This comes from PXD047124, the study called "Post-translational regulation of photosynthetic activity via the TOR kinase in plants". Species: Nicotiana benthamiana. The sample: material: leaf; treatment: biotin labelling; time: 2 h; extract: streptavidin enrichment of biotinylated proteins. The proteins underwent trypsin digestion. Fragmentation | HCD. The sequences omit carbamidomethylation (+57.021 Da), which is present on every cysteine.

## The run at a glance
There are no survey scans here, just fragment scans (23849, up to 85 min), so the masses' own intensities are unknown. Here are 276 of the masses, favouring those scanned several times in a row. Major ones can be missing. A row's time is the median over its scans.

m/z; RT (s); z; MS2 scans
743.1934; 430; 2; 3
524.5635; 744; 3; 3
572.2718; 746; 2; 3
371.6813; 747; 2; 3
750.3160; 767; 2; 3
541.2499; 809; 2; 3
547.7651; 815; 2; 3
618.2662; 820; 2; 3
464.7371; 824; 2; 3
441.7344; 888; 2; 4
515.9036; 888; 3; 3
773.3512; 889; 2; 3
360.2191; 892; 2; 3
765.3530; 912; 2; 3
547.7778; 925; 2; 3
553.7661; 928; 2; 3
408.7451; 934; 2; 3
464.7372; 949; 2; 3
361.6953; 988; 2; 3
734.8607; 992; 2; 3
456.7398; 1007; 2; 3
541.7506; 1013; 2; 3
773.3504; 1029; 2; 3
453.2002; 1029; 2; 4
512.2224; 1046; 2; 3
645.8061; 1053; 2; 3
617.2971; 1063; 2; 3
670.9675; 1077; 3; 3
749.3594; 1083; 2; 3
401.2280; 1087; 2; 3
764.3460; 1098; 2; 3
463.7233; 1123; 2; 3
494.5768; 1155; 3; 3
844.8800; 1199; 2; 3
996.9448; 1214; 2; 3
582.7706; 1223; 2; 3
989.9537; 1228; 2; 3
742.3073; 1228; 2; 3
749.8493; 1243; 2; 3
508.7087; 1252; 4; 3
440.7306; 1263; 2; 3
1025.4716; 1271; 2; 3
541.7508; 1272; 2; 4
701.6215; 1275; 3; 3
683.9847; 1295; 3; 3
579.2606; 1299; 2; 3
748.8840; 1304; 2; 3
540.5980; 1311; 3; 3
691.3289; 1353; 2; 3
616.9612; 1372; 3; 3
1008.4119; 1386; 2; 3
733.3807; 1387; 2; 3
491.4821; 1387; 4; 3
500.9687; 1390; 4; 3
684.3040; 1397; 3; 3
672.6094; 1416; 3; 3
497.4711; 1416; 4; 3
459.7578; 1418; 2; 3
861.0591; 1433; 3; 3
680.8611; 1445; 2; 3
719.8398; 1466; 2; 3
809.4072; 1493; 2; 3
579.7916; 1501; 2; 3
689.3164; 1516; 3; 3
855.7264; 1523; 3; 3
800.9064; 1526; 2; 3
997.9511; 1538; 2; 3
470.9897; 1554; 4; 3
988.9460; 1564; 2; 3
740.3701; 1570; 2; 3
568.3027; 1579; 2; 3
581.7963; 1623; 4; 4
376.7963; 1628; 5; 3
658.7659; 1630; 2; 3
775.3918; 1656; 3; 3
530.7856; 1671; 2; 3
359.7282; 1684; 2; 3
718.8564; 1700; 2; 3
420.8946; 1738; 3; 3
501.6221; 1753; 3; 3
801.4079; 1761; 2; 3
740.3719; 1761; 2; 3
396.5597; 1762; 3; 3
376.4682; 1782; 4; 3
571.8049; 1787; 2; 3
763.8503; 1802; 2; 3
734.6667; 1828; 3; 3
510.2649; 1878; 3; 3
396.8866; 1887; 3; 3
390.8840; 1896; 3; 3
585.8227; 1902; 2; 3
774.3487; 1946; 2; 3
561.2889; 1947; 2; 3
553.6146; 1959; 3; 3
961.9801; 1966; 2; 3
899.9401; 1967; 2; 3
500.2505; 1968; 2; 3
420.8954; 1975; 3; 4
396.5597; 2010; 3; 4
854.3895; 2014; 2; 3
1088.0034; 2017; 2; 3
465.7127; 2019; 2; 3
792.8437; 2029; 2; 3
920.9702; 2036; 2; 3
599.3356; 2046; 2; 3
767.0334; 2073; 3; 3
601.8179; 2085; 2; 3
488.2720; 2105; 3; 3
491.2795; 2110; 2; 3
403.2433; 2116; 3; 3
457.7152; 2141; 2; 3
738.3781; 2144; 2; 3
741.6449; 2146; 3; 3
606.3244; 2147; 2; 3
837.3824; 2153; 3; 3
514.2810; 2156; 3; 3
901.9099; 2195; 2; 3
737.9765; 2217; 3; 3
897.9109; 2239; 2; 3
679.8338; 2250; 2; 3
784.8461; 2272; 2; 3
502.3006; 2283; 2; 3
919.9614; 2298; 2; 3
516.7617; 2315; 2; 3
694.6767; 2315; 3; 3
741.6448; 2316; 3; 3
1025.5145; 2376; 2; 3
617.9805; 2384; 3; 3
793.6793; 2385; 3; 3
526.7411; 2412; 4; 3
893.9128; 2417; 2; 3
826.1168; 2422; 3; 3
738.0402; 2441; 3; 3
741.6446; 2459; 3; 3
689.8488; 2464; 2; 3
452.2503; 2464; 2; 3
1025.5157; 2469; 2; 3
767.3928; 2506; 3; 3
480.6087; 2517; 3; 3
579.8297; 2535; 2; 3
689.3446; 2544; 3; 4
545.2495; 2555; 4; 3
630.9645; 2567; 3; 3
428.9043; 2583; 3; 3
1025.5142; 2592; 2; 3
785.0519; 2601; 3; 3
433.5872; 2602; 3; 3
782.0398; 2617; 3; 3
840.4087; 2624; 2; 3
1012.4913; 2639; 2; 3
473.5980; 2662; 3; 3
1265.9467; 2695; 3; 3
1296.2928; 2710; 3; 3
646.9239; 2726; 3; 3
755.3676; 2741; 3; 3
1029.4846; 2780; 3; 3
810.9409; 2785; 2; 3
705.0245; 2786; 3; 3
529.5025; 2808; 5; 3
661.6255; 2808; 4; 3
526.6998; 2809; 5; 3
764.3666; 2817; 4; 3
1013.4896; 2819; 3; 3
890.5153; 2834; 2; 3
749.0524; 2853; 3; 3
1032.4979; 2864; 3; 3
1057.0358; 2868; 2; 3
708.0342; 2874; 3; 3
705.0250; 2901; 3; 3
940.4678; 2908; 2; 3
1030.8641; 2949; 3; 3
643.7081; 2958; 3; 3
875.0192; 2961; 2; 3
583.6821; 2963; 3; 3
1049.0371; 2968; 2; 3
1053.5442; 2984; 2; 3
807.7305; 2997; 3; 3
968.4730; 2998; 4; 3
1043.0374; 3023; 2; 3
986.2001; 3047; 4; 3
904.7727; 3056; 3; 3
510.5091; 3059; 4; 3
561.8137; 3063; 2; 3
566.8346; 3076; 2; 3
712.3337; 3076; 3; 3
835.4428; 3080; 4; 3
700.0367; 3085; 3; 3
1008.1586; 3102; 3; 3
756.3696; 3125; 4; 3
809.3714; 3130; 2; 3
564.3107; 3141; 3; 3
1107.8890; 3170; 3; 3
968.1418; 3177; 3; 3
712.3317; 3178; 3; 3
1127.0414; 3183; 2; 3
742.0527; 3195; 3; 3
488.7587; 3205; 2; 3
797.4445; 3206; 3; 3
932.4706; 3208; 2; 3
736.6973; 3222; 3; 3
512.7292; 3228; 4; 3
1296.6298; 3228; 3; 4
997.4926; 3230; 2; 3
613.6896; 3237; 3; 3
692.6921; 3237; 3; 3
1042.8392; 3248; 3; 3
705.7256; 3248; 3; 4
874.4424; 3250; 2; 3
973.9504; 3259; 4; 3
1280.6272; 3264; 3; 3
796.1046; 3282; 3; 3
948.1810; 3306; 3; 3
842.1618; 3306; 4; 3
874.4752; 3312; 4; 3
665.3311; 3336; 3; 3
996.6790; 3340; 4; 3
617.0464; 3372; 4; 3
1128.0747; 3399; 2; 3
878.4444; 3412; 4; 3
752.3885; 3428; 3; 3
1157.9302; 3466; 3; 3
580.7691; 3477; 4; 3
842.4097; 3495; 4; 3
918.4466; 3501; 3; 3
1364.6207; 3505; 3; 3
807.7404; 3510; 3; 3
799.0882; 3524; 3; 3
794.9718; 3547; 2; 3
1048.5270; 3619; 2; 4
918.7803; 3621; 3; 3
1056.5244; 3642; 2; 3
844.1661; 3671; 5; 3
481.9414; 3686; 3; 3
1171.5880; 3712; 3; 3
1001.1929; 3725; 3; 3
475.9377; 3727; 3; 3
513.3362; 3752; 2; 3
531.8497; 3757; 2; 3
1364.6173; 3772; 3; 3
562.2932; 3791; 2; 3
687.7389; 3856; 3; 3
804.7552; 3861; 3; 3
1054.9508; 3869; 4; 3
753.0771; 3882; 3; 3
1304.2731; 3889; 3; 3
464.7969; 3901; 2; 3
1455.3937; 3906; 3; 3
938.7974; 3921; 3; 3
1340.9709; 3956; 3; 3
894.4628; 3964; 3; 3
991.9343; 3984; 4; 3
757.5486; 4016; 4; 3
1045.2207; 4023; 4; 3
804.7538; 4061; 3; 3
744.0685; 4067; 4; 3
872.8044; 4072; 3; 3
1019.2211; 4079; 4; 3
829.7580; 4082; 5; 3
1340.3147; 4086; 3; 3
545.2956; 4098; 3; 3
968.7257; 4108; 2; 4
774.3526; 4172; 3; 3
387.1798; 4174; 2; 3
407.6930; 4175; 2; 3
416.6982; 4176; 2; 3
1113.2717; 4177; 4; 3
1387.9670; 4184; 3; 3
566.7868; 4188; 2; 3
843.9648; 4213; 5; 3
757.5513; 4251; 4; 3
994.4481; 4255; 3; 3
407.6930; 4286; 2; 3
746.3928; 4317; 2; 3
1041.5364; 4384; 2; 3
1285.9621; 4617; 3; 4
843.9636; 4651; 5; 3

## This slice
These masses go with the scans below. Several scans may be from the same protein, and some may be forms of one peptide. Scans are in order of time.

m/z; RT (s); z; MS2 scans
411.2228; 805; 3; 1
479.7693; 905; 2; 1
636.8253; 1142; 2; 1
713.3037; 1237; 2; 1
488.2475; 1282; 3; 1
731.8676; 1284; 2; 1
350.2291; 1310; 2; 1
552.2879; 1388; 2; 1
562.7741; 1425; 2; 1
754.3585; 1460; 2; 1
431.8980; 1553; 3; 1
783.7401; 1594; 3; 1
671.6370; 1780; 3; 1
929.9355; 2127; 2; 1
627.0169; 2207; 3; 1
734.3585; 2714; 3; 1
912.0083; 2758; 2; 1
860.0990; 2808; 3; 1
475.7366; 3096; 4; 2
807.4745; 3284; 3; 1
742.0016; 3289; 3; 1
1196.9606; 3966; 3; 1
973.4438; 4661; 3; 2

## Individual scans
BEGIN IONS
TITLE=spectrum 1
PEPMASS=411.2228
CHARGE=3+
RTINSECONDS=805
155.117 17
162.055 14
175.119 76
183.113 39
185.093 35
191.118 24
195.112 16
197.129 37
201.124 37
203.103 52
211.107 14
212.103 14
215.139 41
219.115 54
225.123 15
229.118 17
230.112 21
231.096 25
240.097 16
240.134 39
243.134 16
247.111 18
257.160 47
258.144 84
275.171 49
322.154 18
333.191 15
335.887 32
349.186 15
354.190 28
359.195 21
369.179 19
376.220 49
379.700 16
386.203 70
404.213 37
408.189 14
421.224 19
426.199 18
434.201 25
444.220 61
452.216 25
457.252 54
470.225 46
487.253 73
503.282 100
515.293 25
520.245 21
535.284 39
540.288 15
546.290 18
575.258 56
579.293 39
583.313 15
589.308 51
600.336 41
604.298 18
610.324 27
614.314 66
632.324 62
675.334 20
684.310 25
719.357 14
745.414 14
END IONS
Plausible peptides:
- KETQLEVEQK 0.99
Protein: a variant or close relative of Uncharacterized protein LOC104221959 (LOC104221959, A0A1U7VU59, Nicotiana sylvestris)
Peak labels:
240.134 b2-H2O
257.160 y2-H2O
258.144 b2
275.171 y2
359.195 b3
386.203 y3-H2O
404.213 y3
470.225 b4-NH3
487.253 b4
503.282 y4
583.313 b5-NH3
600.336 b5
614.314 y5-H2O
632.324 y5
745.414 y6

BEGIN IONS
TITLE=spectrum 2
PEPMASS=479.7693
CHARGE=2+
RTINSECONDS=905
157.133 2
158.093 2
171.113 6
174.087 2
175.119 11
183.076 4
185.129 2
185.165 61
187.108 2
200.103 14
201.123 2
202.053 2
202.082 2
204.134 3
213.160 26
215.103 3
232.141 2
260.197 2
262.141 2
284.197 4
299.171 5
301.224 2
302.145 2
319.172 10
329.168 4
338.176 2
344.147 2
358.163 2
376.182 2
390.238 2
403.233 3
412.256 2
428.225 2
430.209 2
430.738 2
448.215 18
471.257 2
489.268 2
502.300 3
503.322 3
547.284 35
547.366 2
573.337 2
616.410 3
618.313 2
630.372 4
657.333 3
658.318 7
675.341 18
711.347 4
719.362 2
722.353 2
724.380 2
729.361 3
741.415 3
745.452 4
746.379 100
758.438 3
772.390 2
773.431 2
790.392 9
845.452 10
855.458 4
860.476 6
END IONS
Plausible peptides:
- LVAQVESGR 0.99
Protein: Methyltransferase (LOC104231190, A0A1U7X7I6, Nicotiana sylvestris)
Peak labels:
158.093 y1-NH3
171.113 int. VA
175.119 y1
185.165 a2
200.103 int. AQ
213.160 b2
232.141 y2
284.197 b3
299.171 int. VAQ
302.145 y3-NH3
319.172 y3
329.168 y6-H2O 2+
338.176 y6 2+
412.256 b4
430.209 y4-H2O
448.215 y4
471.257 precursor-NH3 2+
547.284 y5
657.333 y6-H2O
658.318 y6-NH3
675.341 y6
746.379 y7
845.452 y8

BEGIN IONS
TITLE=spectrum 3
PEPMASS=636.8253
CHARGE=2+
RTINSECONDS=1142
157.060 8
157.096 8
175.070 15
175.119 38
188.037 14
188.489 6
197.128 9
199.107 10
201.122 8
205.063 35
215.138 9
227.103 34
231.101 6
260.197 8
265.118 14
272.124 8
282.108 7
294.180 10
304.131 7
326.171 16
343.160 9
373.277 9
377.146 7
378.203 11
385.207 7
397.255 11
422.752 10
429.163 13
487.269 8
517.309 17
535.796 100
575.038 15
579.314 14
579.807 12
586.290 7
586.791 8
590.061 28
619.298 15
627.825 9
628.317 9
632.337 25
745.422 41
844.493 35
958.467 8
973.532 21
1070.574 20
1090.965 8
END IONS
Plausible peptides:
- DSPEVIDKVDR 0.99
Protein: Methyltransferase (LOC104231190, A0A1U7X7I6, Nicotiana sylvestris)
Peak labels:
175.070 a2
175.119 y1
199.107 int. PE-CO
227.103 int. PE
272.124 a3
282.108 b3-H2O
326.171 int. PEV
422.752 y7 2+
429.163 b4
487.269 y8 2+
517.309 y4
535.796 y9 2+
579.314 y10 2+
627.825 precursor-H2O 2+
628.317 precursor-NH3 2+
632.337 y5
745.422 y6
844.493 y7
973.532 y8
1070.574 y9

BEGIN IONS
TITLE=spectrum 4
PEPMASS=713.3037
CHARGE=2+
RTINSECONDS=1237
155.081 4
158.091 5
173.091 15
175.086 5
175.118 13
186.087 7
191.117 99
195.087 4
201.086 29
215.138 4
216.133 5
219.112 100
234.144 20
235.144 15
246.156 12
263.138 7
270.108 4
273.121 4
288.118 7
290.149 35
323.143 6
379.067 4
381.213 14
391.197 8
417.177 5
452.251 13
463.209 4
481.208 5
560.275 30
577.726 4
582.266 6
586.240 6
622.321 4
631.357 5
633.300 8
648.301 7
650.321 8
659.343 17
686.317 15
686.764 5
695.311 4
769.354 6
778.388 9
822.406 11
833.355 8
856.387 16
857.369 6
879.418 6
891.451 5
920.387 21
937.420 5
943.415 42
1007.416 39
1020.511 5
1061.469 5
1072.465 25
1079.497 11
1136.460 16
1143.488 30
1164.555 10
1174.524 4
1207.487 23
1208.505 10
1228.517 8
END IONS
Plausible peptides:
- AFAESSM[Oxidation]SM[Oxidation]AFSK 0.99
Protein: Isocitrate dehydrogenase [NADP] (LOC104219254, A0A1U7W1S4, Nicotiana sylvestris)
Peak labels:
173.091 int. AE-CO
191.117 a2
201.086 int. AE
216.133 y2-H2O
219.112 b2
234.144 y2
270.108 int. AES-H2O
288.118 int. AES
290.149 b3
381.213 y3
417.177 y7 2+
452.251 y4
622.321 y6-CH4SO
686.317 y6
769.354 y7-CH4SO
833.355 y7
856.387 y8-CH4SO
920.387 y8
943.415 y9-CH4SO
1007.416 y9
1072.465 y10-CH4SO
1136.460 y10
1207.487 y11

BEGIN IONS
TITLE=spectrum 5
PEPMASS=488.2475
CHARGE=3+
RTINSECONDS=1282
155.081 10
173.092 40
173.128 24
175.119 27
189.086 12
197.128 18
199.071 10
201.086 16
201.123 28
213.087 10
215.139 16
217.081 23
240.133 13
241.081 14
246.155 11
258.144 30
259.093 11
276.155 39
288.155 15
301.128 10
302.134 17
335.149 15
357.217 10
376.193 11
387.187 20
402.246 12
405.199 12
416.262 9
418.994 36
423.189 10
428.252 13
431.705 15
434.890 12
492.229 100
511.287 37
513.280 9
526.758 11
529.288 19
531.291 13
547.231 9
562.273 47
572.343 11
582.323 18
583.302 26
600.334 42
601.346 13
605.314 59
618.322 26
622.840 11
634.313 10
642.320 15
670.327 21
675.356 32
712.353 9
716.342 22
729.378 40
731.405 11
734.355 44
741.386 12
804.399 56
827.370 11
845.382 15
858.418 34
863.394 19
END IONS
Plausible peptides:
- KLDATAEELSEEK 0.99
Protein: Malate dehydrogenase (MD1, Q9FSF0, Nicotiana tabacum)
Peak labels:
155.081 int. AT-H2O
173.092 int. AT
173.128 int. LS-CO
189.086 int. SE-CO
199.071 int. SE-H2O
201.086 int. AE
201.123 int. LS
217.081 int. SE
241.081 int. EE-H2O
258.144 y2-H2O
259.093 int. EE
276.155 y2
302.134 int. TAE
357.217 b3
387.187 y3-H2O
405.199 y3
428.252 b4
492.229 y4
511.287 b5-H2O
572.343 a6
582.323 b6-H2O
583.302 b6-NH3
600.334 b6
605.314 y5
712.353 b7-NH3
716.342 y6-H2O
729.378 b7
734.355 y6
845.382 y7-H2O
858.418 b8
863.394 y7

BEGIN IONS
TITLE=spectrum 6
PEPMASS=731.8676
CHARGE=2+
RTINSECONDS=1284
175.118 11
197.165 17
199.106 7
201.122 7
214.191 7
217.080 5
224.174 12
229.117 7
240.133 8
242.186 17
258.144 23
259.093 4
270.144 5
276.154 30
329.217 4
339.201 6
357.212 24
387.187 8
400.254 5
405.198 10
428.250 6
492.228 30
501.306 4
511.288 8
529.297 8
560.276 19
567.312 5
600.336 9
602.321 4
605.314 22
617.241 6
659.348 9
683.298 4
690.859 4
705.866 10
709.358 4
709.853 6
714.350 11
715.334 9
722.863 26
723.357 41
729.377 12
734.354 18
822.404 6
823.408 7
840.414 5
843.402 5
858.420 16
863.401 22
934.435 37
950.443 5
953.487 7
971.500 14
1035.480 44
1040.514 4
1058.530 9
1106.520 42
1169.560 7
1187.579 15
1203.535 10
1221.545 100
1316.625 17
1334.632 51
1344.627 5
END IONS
Same neutral mass as scan 5, at another charge and at about the same time. Recurring here: that scan's b7, b8, y2, y3, y4, y5, y6 and y7.
Plausible peptides:
- KLDATAEELSEEK 0.99
Protein: Malate dehydrogenase (MD1, Q9FSF0, Nicotiana tabacum)
Peak labels:
201.122 int. LS
214.191 a2
217.080 int. SE
224.174 b2-H2O
229.117 int. LD
242.186 b2
258.144 y2-H2O
259.093 int. EE
276.154 y2
329.217 a3
339.201 b3-H2O
357.212 b3
387.187 y3-H2O
400.254 a4
405.198 y3
428.250 b4
492.228 y4
501.306 a5
511.288 b5-H2O
529.297 b5
600.336 b6
605.314 y5
722.863 precursor-H2O 2+
723.357 precursor-NH3 2+
729.377 b7
734.354 y6
840.414 b8-H2O
858.420 b8
863.401 y7
934.435 y8
953.487 b9-H2O
971.500 b9
1035.480 y9
1040.514 b10-H2O
1058.530 b10
1106.520 y10
1169.560 b11-H2O
1187.579 b11
1203.535 y11-H2O
1221.545 y11
1316.625 b12
1334.632 y12

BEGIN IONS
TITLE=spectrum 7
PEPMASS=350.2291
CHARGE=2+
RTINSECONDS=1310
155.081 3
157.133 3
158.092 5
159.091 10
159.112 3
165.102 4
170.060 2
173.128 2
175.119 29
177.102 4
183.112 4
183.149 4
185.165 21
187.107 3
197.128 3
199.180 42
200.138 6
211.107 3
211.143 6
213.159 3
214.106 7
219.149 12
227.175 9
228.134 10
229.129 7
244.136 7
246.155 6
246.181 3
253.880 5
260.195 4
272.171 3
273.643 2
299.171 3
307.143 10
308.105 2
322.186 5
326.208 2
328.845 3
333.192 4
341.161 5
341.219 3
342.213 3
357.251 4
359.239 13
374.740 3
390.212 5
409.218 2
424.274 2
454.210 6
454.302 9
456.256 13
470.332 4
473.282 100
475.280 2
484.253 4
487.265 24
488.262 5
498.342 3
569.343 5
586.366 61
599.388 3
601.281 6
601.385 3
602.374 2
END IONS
Plausible peptides:
- IIGGIAR 0.50
- LIGGIAR 0.50
Protein: Uncharacterized protein LOC104211704 (LOC104211704, A0A1U7VB97, Nicotiana sylvestris)
Peak labels for the first candidate:
158.092 y1-NH3
175.119 y1
199.180 a2
227.175 b2
228.134 int. IGG
229.129 y2-NH3
246.155 y2
299.171 int. GGIA
341.219 b4
342.213 y3-NH3
359.239 y3
454.302 b5
456.256 y5-NH3
473.282 y5
569.343 y6-NH3
586.366 y6

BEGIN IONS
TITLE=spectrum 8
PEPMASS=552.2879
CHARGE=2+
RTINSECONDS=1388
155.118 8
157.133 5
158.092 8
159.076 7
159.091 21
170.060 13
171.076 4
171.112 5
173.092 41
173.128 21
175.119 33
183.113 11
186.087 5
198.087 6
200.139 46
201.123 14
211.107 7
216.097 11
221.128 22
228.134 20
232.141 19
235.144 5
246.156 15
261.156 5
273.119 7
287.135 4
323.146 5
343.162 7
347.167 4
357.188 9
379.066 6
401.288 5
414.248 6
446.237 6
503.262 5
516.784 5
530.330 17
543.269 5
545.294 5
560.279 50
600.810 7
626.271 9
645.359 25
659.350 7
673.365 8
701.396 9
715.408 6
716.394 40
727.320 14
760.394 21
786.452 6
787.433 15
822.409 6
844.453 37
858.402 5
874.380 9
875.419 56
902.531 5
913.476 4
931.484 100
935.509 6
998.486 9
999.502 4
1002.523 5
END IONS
Plausible peptides:
- TASGAADELLR 0.99
Protein: Villin-4-like (LOC104237697, A0A1U7XDQ7, Nicotiana sylvestris)
Peak labels:
158.092 y1-NH3
173.092 b2
175.119 y1
198.087 int. ASG-H2O
216.097 int. ASG
287.135 int. ASGA
401.288 y3
530.330 y4
645.359 y5
716.394 y6
787.433 y7
844.453 y8
913.476 y9-H2O
931.484 y9
1002.523 y10

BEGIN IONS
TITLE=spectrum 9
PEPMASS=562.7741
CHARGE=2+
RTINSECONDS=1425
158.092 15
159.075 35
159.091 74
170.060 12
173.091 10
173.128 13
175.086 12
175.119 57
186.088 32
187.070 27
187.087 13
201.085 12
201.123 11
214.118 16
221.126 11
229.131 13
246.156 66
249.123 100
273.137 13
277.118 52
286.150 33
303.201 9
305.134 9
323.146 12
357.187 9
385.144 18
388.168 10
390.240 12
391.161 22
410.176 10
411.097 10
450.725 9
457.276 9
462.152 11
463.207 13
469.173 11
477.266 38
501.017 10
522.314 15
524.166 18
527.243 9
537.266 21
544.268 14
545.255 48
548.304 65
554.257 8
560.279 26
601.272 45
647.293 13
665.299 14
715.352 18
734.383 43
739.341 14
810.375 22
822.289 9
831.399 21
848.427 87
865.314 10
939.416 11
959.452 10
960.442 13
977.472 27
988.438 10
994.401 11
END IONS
Plausible peptides:
- FENWASSGVK 0.99
Protein: Fruit protein pKIWI502 (LOC104229399, A0A1U7WSR1, Nicotiana sylvestris)
Peak labels:
159.075 int. AS
159.091 imm W
249.123 a2
277.118 b2
303.201 y3
391.161 b3
477.266 y5
548.304 y6
554.257 precursor-NH3 2+
734.383 y7
831.399 y8-NH3
848.427 y8
959.452 y9-H2O
960.442 y9-NH3
977.472 y9

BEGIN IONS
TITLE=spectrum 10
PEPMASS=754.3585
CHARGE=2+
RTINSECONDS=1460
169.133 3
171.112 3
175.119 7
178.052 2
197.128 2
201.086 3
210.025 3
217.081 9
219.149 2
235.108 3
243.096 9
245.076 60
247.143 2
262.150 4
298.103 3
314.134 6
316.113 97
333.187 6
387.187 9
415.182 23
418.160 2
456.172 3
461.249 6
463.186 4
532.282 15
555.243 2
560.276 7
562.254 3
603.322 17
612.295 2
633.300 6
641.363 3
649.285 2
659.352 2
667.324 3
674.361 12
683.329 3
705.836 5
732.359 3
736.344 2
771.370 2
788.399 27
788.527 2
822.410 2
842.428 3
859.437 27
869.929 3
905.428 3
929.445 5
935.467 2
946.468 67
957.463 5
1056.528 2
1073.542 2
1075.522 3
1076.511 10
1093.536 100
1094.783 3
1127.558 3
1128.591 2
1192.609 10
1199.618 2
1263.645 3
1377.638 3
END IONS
Plausible peptides:
- DEAVFSANAAAQASR 0.75
- none of these 0.25
Peak labels:
171.112 int. AV
175.119 y1
201.086 int. EA
217.081 a2
219.149 int. VF-CO
235.108 int. FS
245.076 b2
247.143 int. VF
262.150 y2
298.103 b3-H2O
316.113 b3
333.187 y3
387.187 a4
415.182 b4
461.249 y4
532.282 y5
562.254 b5
603.322 y6
649.285 b6
674.361 y7
771.370 y8-NH3
788.399 y8
859.437 y9
929.445 y10-NH3
946.468 y10
1075.522 y11-H2O
1076.511 y11-NH3
1093.536 y11
1192.609 y12
1263.645 y13

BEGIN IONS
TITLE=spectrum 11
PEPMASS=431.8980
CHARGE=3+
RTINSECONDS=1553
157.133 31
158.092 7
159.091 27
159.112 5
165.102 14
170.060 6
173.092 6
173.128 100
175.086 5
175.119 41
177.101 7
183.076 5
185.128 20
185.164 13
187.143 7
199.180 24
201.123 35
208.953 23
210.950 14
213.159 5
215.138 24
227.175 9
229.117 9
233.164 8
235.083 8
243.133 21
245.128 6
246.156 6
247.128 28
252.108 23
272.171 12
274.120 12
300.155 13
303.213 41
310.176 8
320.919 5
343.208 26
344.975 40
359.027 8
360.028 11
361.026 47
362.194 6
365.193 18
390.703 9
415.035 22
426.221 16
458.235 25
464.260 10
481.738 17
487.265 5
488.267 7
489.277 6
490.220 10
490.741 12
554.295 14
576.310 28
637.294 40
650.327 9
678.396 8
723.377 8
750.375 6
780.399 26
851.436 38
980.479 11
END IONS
Plausible peptides:
- SLIEAGFSADKR 0.99
Protein: Fruit protein pKIWI502 (LOC104229399, A0A1U7WSR1, Nicotiana sylvestris)
Peak labels:
158.092 y1-NH3
173.128 a2
175.119 y1
201.123 b2
303.213 y2
362.194 y6 2+
365.193 y10 3+
390.703 y7 2+
426.221 y8 2+
481.738 y9-H2O 2+
489.277 y4
490.741 y9 2+
576.310 y5
723.377 y6
780.399 y7
851.436 y8
980.479 y9

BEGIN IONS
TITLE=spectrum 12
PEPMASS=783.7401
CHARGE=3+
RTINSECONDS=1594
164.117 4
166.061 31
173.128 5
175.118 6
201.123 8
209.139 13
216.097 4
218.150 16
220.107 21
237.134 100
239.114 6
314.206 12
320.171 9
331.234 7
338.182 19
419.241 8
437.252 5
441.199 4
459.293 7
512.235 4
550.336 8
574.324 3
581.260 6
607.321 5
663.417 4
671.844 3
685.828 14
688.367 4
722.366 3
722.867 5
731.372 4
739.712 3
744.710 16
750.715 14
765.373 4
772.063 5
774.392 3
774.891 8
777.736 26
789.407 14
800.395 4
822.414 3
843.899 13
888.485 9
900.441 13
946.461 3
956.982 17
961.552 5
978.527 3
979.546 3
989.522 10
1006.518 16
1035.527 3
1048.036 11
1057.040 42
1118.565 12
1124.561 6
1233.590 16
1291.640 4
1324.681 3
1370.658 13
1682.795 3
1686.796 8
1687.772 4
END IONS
Plausible peptides:
- VHTVLISTQHDETVTNDQIAK 0.99
Protein: a variant or close relative of S-adenosylmethionine synthase 1 (SAMS1, Q9M7K8, Nicotiana tabacum)
Peak labels:
201.123 y2-NH3
209.139 a2
216.097 int. TN
218.150 y2
237.134 b2
239.114 int. HT
314.206 y3-NH3
320.171 b3-H2O
331.234 y3
338.182 b3
419.241 b4-H2O
437.252 b4
459.293 y4
550.336 b5
574.324 y5
607.321 b11-H2O 2+
663.417 b6
671.844 b12-H2O 2+
685.828 y12 2+
688.367 y6
722.366 b13-H2O 2+
722.867 b13-NH3 2+
731.372 b13 2+
750.715 y20 3+
777.736 precursor-H2O 3+
789.407 y7
800.395 y14 2+
822.414 b15-H2O 2+
843.899 y15 2+
888.485 y8
900.441 y16 2+
956.982 y17 2+
961.552 b9-H2O
979.546 b9
989.522 y9
1006.518 y18 2+
1048.036 y19-H2O 2+
1057.040 y19 2+
1118.565 y10
1233.590 y11
1370.658 y12
1686.796 y15

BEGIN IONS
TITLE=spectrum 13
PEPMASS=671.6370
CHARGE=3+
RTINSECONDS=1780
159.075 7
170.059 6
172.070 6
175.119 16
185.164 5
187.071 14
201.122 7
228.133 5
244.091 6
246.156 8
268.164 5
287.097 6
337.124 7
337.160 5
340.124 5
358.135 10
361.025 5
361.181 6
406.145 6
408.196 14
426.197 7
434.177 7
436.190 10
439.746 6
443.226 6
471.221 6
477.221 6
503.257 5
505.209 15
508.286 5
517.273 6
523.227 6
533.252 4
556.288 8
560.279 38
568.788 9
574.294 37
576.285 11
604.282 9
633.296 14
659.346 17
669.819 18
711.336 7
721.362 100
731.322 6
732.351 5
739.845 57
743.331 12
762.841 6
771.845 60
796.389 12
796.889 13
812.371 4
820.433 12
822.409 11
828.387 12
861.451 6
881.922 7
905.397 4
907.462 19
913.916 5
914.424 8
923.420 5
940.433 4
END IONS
Plausible peptides:
- ADGNLGM[Oxidation]SDEEVRDFVSR 0.75
- none of these 0.25
Peak labels:
159.075 a2
175.119 y1
187.071 b2
244.091 b3
287.097 int. DGN
340.124 b4-H2O
358.135 b4
439.746 y7 2+
443.226 a5
471.221 b5
508.286 y4
560.279 y9-NH3 2+
568.788 y9 2+
669.819 y11 2+
711.336 y12-CH4SO 2+
739.845 y13-CH4SO 2+
743.331 y12 2+
762.841 y13-H2O 2+
771.845 y13 2+
796.389 y14-CH4SO 2+
796.889 y14-CH4SO 2+ isotope
828.387 y14 2+
861.451 y7-NH3
881.922 y16-CH4SO 2+
905.397 y16-NH3 2+
913.916 y16 2+
914.424 y16 2+ isotope

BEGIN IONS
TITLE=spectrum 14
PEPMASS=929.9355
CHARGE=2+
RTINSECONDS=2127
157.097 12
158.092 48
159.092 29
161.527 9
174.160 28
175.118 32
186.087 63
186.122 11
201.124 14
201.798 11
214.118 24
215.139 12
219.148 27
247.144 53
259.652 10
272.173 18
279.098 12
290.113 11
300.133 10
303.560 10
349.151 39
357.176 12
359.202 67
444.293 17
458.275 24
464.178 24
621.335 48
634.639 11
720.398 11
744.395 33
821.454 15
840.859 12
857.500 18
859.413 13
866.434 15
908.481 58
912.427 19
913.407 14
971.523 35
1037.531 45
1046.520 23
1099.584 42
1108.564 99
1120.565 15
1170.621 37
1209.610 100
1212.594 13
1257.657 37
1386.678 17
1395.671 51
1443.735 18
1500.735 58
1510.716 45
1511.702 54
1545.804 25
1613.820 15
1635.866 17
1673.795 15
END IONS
Plausible peptides:
- NAYDWTAESTVYVSPR 0.99
Protein: Phosphinothricin acetyltransferase (pat, W6KBN7, Nicotiana benthamiana)
Peak labels:
158.092 a2
159.092 imm W
175.118 y1
186.087 b2
201.124 int. TV
272.173 y2
279.098 int. YD
349.151 b3
359.202 y3
458.275 y4
464.178 b4
621.335 y5
720.398 y6
821.454 y7
908.481 y8
1037.531 y9
1108.564 y10
1209.610 y11
1395.671 y12
1510.716 y13
1673.795 y14

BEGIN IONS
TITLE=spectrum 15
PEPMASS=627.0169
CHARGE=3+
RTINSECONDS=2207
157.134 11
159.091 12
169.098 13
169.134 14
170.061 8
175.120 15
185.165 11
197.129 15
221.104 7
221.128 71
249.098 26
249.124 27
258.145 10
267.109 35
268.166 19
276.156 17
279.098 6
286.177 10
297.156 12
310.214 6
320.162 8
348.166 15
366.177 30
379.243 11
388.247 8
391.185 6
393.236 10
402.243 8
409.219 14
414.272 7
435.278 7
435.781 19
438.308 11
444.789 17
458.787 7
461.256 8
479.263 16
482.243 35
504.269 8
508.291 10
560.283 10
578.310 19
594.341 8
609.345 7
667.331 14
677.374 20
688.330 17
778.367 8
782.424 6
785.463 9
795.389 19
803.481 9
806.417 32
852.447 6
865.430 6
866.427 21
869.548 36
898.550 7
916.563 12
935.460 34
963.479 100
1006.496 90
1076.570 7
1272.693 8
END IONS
Plausible peptides:
- EHVIKPVIPAQYLDEK 0.99
Protein: a variant or close relative of S-adenosylmethionine synthase 1 (SAMS1, Q9M7K8, Nicotiana tabacum)
Peak labels:
169.098 int. PA
169.134 int. PV-CO
197.129 int. PV
249.098 b2-H2O
258.145 y2-H2O
267.109 b2
276.156 y2
297.156 int. PAQ
310.214 int. PVI
348.166 b3-H2O
366.177 b3
391.185 y3
393.236 b7-H2O 2+
402.243 b7 2+
438.308 int. VIKP
458.787 b8 2+
461.256 b4-H2O
479.263 b4
482.243 y8 2+
504.269 y4
667.331 y5
688.330 int. PAQYLD
778.367 y6-NH3
785.463 b7-H2O
795.389 y6
803.481 b7
866.427 y7
898.550 b8-H2O
916.563 b8
963.479 y8
1076.570 y9
1272.693 y11

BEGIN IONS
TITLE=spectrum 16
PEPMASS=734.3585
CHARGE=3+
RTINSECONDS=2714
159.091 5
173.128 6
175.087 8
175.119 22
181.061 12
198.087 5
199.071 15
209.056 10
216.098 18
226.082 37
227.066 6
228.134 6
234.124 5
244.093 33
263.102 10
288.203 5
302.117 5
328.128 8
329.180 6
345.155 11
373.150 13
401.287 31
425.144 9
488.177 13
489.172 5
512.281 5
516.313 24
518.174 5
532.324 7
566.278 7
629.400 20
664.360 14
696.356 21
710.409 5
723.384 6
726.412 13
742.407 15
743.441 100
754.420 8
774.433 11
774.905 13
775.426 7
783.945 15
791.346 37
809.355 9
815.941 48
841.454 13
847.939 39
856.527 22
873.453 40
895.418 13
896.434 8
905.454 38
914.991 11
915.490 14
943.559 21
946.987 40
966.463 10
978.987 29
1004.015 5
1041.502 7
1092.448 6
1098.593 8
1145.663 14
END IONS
Plausible peptides:
- ENFDFRPGM[Oxidation]MSIDLDLKR with an M+1 precursor 0.50
- ENFDFRPGMM[Oxidation]SIDLDLKR with an M+1 precursor 0.25
- ENFDFRP[Oxidation]GMMSIDLDLKR with an M+1 precursor 0.15
Protein: a variant or close relative of S-adenosylmethionine synthase 1 (SAMS1, Q9M7K8, Nicotiana tabacum)
Peak labels for the first candidate:
175.119 y1
216.098 a2
226.082 b2-H2O
227.066 b2-NH3
244.093 b2
302.117 int. PGM[Oxidation]
373.150 b3-H2O
488.177 b4-H2O
664.360 y12-CH4SO 2+
696.356 y12 2+
742.407 y6-NH3
791.346 b6-H2O
809.355 b6
815.941 y14-CH4SO 2+
847.939 y14 2+
873.453 y15-CH4SO 2+
905.454 y15 2+
946.987 y16-CH4SO 2+
978.987 y16 2+
1092.448 b9-H2O

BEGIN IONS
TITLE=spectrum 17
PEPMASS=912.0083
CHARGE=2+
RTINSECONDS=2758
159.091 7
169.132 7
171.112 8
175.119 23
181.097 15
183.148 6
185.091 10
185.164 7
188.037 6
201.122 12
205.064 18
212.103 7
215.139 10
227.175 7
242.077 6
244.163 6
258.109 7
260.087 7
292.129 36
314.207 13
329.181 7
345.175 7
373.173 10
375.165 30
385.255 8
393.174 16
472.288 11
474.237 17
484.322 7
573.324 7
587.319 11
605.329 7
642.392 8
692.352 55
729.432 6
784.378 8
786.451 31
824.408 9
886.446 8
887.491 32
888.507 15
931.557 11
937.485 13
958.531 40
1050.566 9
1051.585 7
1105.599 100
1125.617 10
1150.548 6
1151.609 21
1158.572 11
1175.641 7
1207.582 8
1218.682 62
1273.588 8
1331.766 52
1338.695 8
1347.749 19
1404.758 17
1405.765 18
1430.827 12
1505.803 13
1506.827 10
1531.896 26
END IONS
Plausible peptides:
- YQTVLIFATGSGISPIR 0.99
Protein: Fruit protein pKIWI502 (LOC104229399, A0A1U7WSR1, Nicotiana sylvestris)
Peak labels:
171.112 int. GI
175.119 y1
185.091 int. SP
201.122 int. TV
227.175 int. LI
292.129 b2
314.207 int. TVL
329.181 int. QTV
345.175 int. SGIS
375.165 b3-H2O
385.255 y3
393.174 b3
472.288 y4
474.237 b4-H2O
587.319 b5-H2O
605.329 b5
642.392 y6
729.432 y7
786.451 y8
887.491 y9
958.531 y10
1105.599 y11
1218.682 y12
1331.766 y13
1430.827 y14
1531.896 y15

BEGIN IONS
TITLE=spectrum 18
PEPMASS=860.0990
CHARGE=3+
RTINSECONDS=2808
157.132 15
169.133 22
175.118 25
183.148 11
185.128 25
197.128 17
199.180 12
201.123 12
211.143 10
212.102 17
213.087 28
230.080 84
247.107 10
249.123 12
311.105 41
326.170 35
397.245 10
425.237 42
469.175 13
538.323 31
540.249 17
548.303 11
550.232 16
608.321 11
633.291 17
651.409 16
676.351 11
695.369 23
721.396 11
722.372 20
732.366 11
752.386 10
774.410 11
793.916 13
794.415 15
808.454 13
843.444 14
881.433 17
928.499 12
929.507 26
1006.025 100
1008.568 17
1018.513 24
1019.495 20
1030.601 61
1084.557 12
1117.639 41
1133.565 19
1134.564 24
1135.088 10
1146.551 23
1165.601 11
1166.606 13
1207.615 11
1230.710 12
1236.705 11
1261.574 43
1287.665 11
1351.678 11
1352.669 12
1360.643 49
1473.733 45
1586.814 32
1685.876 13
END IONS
Plausible peptides:
- YM[Oxidation]TGVPDIVIIVDQHEEYTALR 0.99
Protein: Small ribosomal subunit protein uS2c (rps2, Q3C1H0, Nicotiana sylvestris)
Peak labels:
175.118 y1
247.107 b2-CH4SO
311.105 b2
326.170 int. PDI
425.237 int. VPDI
469.175 b4
538.323 int. PDIVI
550.232 b5-H2O
651.409 int. PDIVII
752.386 y6
793.916 y13 2+
794.415 y13 2+ isotope
843.444 y14 2+
881.433 y7
1006.025 y17 2+
1146.551 y9
1261.574 y10
1360.643 y11
1473.733 y12
1586.814 y13
1685.876 y14

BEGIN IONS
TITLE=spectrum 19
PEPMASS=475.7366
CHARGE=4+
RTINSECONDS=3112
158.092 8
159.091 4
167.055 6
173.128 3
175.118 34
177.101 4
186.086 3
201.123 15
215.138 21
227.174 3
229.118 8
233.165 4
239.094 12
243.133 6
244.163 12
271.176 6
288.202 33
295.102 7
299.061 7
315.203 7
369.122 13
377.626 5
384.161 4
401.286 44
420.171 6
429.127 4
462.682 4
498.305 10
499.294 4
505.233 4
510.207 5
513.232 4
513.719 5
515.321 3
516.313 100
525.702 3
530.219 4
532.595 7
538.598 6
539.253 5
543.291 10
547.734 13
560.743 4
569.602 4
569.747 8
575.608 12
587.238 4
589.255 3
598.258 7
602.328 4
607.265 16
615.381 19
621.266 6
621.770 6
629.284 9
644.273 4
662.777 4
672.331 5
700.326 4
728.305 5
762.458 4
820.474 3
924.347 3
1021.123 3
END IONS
Plausible peptides: unidentified

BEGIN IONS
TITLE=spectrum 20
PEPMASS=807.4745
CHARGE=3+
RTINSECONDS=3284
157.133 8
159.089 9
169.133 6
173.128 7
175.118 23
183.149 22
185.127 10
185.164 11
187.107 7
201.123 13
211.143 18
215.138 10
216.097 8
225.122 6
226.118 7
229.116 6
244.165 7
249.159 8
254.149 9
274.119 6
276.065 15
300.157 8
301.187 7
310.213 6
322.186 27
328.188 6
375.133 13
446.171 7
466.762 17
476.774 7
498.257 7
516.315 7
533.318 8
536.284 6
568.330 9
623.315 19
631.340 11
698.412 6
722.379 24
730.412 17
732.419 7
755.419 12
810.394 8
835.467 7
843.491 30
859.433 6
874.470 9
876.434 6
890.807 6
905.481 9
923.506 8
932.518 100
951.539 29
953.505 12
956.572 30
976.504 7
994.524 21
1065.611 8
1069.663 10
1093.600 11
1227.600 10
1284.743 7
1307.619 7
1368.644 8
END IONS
Plausible peptides:
- RQIVNSGPVIASQLLLVDEVIR with an M+1 precursor 0.99
Protein: T-complex protein 1 subunit zeta-like isoform X1 (LOC104238847, A0A1U7XPS8, Nicotiana sylvestris)
Peak labels:
175.118 y1
249.159 b4 2+
254.149 int. GPV
310.213 int. PVI
328.188 int. LVD
516.315 y4
568.330 b11 2+
631.340 y5
730.412 y6
732.419 b14 2+
755.419 b7
843.491 y7
951.539 b9
956.572 y8
1069.663 y9
1284.743 y11

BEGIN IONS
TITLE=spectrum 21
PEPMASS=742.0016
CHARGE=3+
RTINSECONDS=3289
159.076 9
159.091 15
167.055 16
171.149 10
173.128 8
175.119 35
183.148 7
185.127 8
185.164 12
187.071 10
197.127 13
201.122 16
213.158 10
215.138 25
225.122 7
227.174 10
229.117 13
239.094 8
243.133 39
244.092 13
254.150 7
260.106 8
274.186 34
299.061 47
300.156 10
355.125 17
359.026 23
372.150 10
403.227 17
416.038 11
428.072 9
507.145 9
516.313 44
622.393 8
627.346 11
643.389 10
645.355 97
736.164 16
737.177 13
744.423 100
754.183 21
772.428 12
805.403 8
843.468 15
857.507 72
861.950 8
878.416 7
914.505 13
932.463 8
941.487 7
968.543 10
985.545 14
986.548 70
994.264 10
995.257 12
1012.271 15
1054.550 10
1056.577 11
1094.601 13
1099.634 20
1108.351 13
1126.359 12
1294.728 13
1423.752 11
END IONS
Plausible peptides:
- QDQVDDEELLELVELEVR + an iron(III) ion in place of three protons (+52.911 Da) (site open) 0.90
Protein: Elongation factor TuB, chloroplastic (TUFB, Q43364, Nicotiana sylvestris)
Peak labels:
175.119 y1
185.164 int. LV-CO
201.122 int. VE-CO
213.158 int. LV
215.138 int. EL-CO
225.122 int. EL-H2O
227.174 int. LL
229.117 int. VE
243.133 int. EL
244.092 b2
274.186 y2
355.125 b3-NH3
372.150 b3
403.227 y3
516.313 y4
627.346 y5-H2O
645.355 y5
744.423 y6
754.183 b6
857.507 y7
968.543 y8-H2O
986.548 y8
994.264 b8-H2O
1012.271 b8
1099.634 y9

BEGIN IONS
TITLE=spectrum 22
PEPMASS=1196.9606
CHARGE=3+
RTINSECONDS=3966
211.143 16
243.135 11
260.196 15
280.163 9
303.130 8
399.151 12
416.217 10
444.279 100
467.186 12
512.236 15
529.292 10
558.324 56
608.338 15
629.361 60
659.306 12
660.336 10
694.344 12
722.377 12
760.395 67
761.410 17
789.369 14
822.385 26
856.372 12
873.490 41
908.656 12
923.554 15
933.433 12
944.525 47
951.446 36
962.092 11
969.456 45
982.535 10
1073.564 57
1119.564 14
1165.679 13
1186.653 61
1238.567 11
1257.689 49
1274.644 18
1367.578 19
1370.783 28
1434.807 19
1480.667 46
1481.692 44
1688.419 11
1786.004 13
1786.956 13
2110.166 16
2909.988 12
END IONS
Plausible peptides:
- ELLSSYEFPGDEIPIISGSALLALEALMANPSIK 0.99
Protein: Elongation factor TuB, chloroplastic (TUFB, Q43364, Nicotiana sylvestris)
Peak labels:
211.143 int. IP
243.135 b2
260.196 y2
303.130 int. SGSA
399.151 int. PGDE
444.279 y4
512.236 int. PGDEI
558.324 y5
629.361 y6
760.395 y7
822.385 b7
873.490 y8
944.525 y9
951.446 b8-H2O
969.456 b8
1073.564 y10
1186.653 y11
1238.567 b11
1257.689 y12
1367.578 b12
1370.783 y13
1480.667 b13
1786.004 y18

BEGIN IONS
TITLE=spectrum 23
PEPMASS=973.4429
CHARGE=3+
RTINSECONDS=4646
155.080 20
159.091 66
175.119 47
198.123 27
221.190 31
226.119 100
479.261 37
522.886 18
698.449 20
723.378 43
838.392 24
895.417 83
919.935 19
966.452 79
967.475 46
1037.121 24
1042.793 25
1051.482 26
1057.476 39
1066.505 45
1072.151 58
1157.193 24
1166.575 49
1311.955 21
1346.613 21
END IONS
Plausible peptides: none found

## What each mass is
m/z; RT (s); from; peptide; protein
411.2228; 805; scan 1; KETQLEVEQK; a variant or close relative of Uncharacterized protein LOC104221959 (A0A1U7VU59)
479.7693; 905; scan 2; LVAQVESGR; Methyltransferase (A0A1U7X7I6)
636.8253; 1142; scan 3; DSPEVIDKVDR; Methyltransferase (A0A1U7X7I6)
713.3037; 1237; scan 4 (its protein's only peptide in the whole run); AFAESSM[Oxidation]SM[Oxidation]AFSK; Isocitrate dehydrogenase [NADP] (A0A1U7W1S4) (rests on one peptide)
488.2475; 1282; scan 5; KLDATAEELSEEK; MD1
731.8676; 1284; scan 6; KLDATAEELSEEK; MD1
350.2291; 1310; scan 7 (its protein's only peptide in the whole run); IIGGIAR (I or L uncertain); Uncharacterized protein LOC104211704 (A0A1U7VB97) (rests on one peptide)
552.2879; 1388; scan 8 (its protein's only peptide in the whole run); TASGAADELLR; Villin-4-like (A0A1U7XDQ7) (rests on one peptide)
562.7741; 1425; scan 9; FENWASSGVK; Fruit protein pKIWI502 (A0A1U7WSR1)
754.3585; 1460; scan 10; DEAVFSANAAAQASR (uncertain); -
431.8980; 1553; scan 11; SLIEAGFSADKR; Fruit protein pKIWI502 (A0A1U7WSR1)
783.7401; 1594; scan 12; VHTVLISTQHDETVTNDQIAK; a variant or close relative of SAMS1
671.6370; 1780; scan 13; ADGNLGM[Oxidation]SDEEVRDFVSR (uncertain); -
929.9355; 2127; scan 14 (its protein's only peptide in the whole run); NAYDWTAESTVYVSPR; pat (rests on one peptide)
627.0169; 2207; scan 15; EHVIKPVIPAQYLDEK; a variant or close relative of SAMS1
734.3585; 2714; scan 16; ENFDFRPGM[Oxidation]MSIDLDLKR with an M+1 precursor (site uncertain); a variant or close relative of SAMS1
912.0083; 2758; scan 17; YQTVLIFATGSGISPIR; Fruit protein pKIWI502 (A0A1U7WSR1)
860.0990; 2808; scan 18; YM[Oxidation]TGVPDIVIIVDQHEEYTALR; rps2
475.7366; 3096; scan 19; not assigned; -
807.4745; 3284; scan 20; RQIVNSGPVIASQLLLVDEVIR with an M+1 precursor; T-complex protein 1 subunit zeta-like isoform X1 (A0A1U7XPS8)
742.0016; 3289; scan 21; QDQVDDEELLELVELEVR with an iron(III) ion in place of three protons (+52.911 Da) (unlocalised); TUFB
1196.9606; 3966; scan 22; ELLSSYEFPGDEIPIISGSALLALEALMANPSIK; TUFB
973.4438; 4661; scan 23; not assigned; -

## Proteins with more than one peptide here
- Scans 2 and 3: 2 peptides of Methyltransferase (LOC104231190, A0A1U7X7I6, Nicotiana sylvestris). These scans cover residues 67-75 and 550-560 of its 599 residues.
- Scans 9, 11 and 17: 3 peptides of Fruit protein pKIWI502 (LOC104229399, A0A1U7WSR1, Nicotiana sylvestris). These scans cover residues 182-210 and 231-240 of its 307 residues.
- Scans 12, 15 and 16: 3 peptides of S-adenosylmethionine synthase 1 (SAMS1, Q9M7K8, Nicotiana tabacum) or of its close relatives.
- Scans 21 and 22: 2 peptides of Elongation factor TuB, chloroplastic (TUFB, Q43364, Nicotiana sylvestris). These scans cover residues 214-265 of its 485 residues.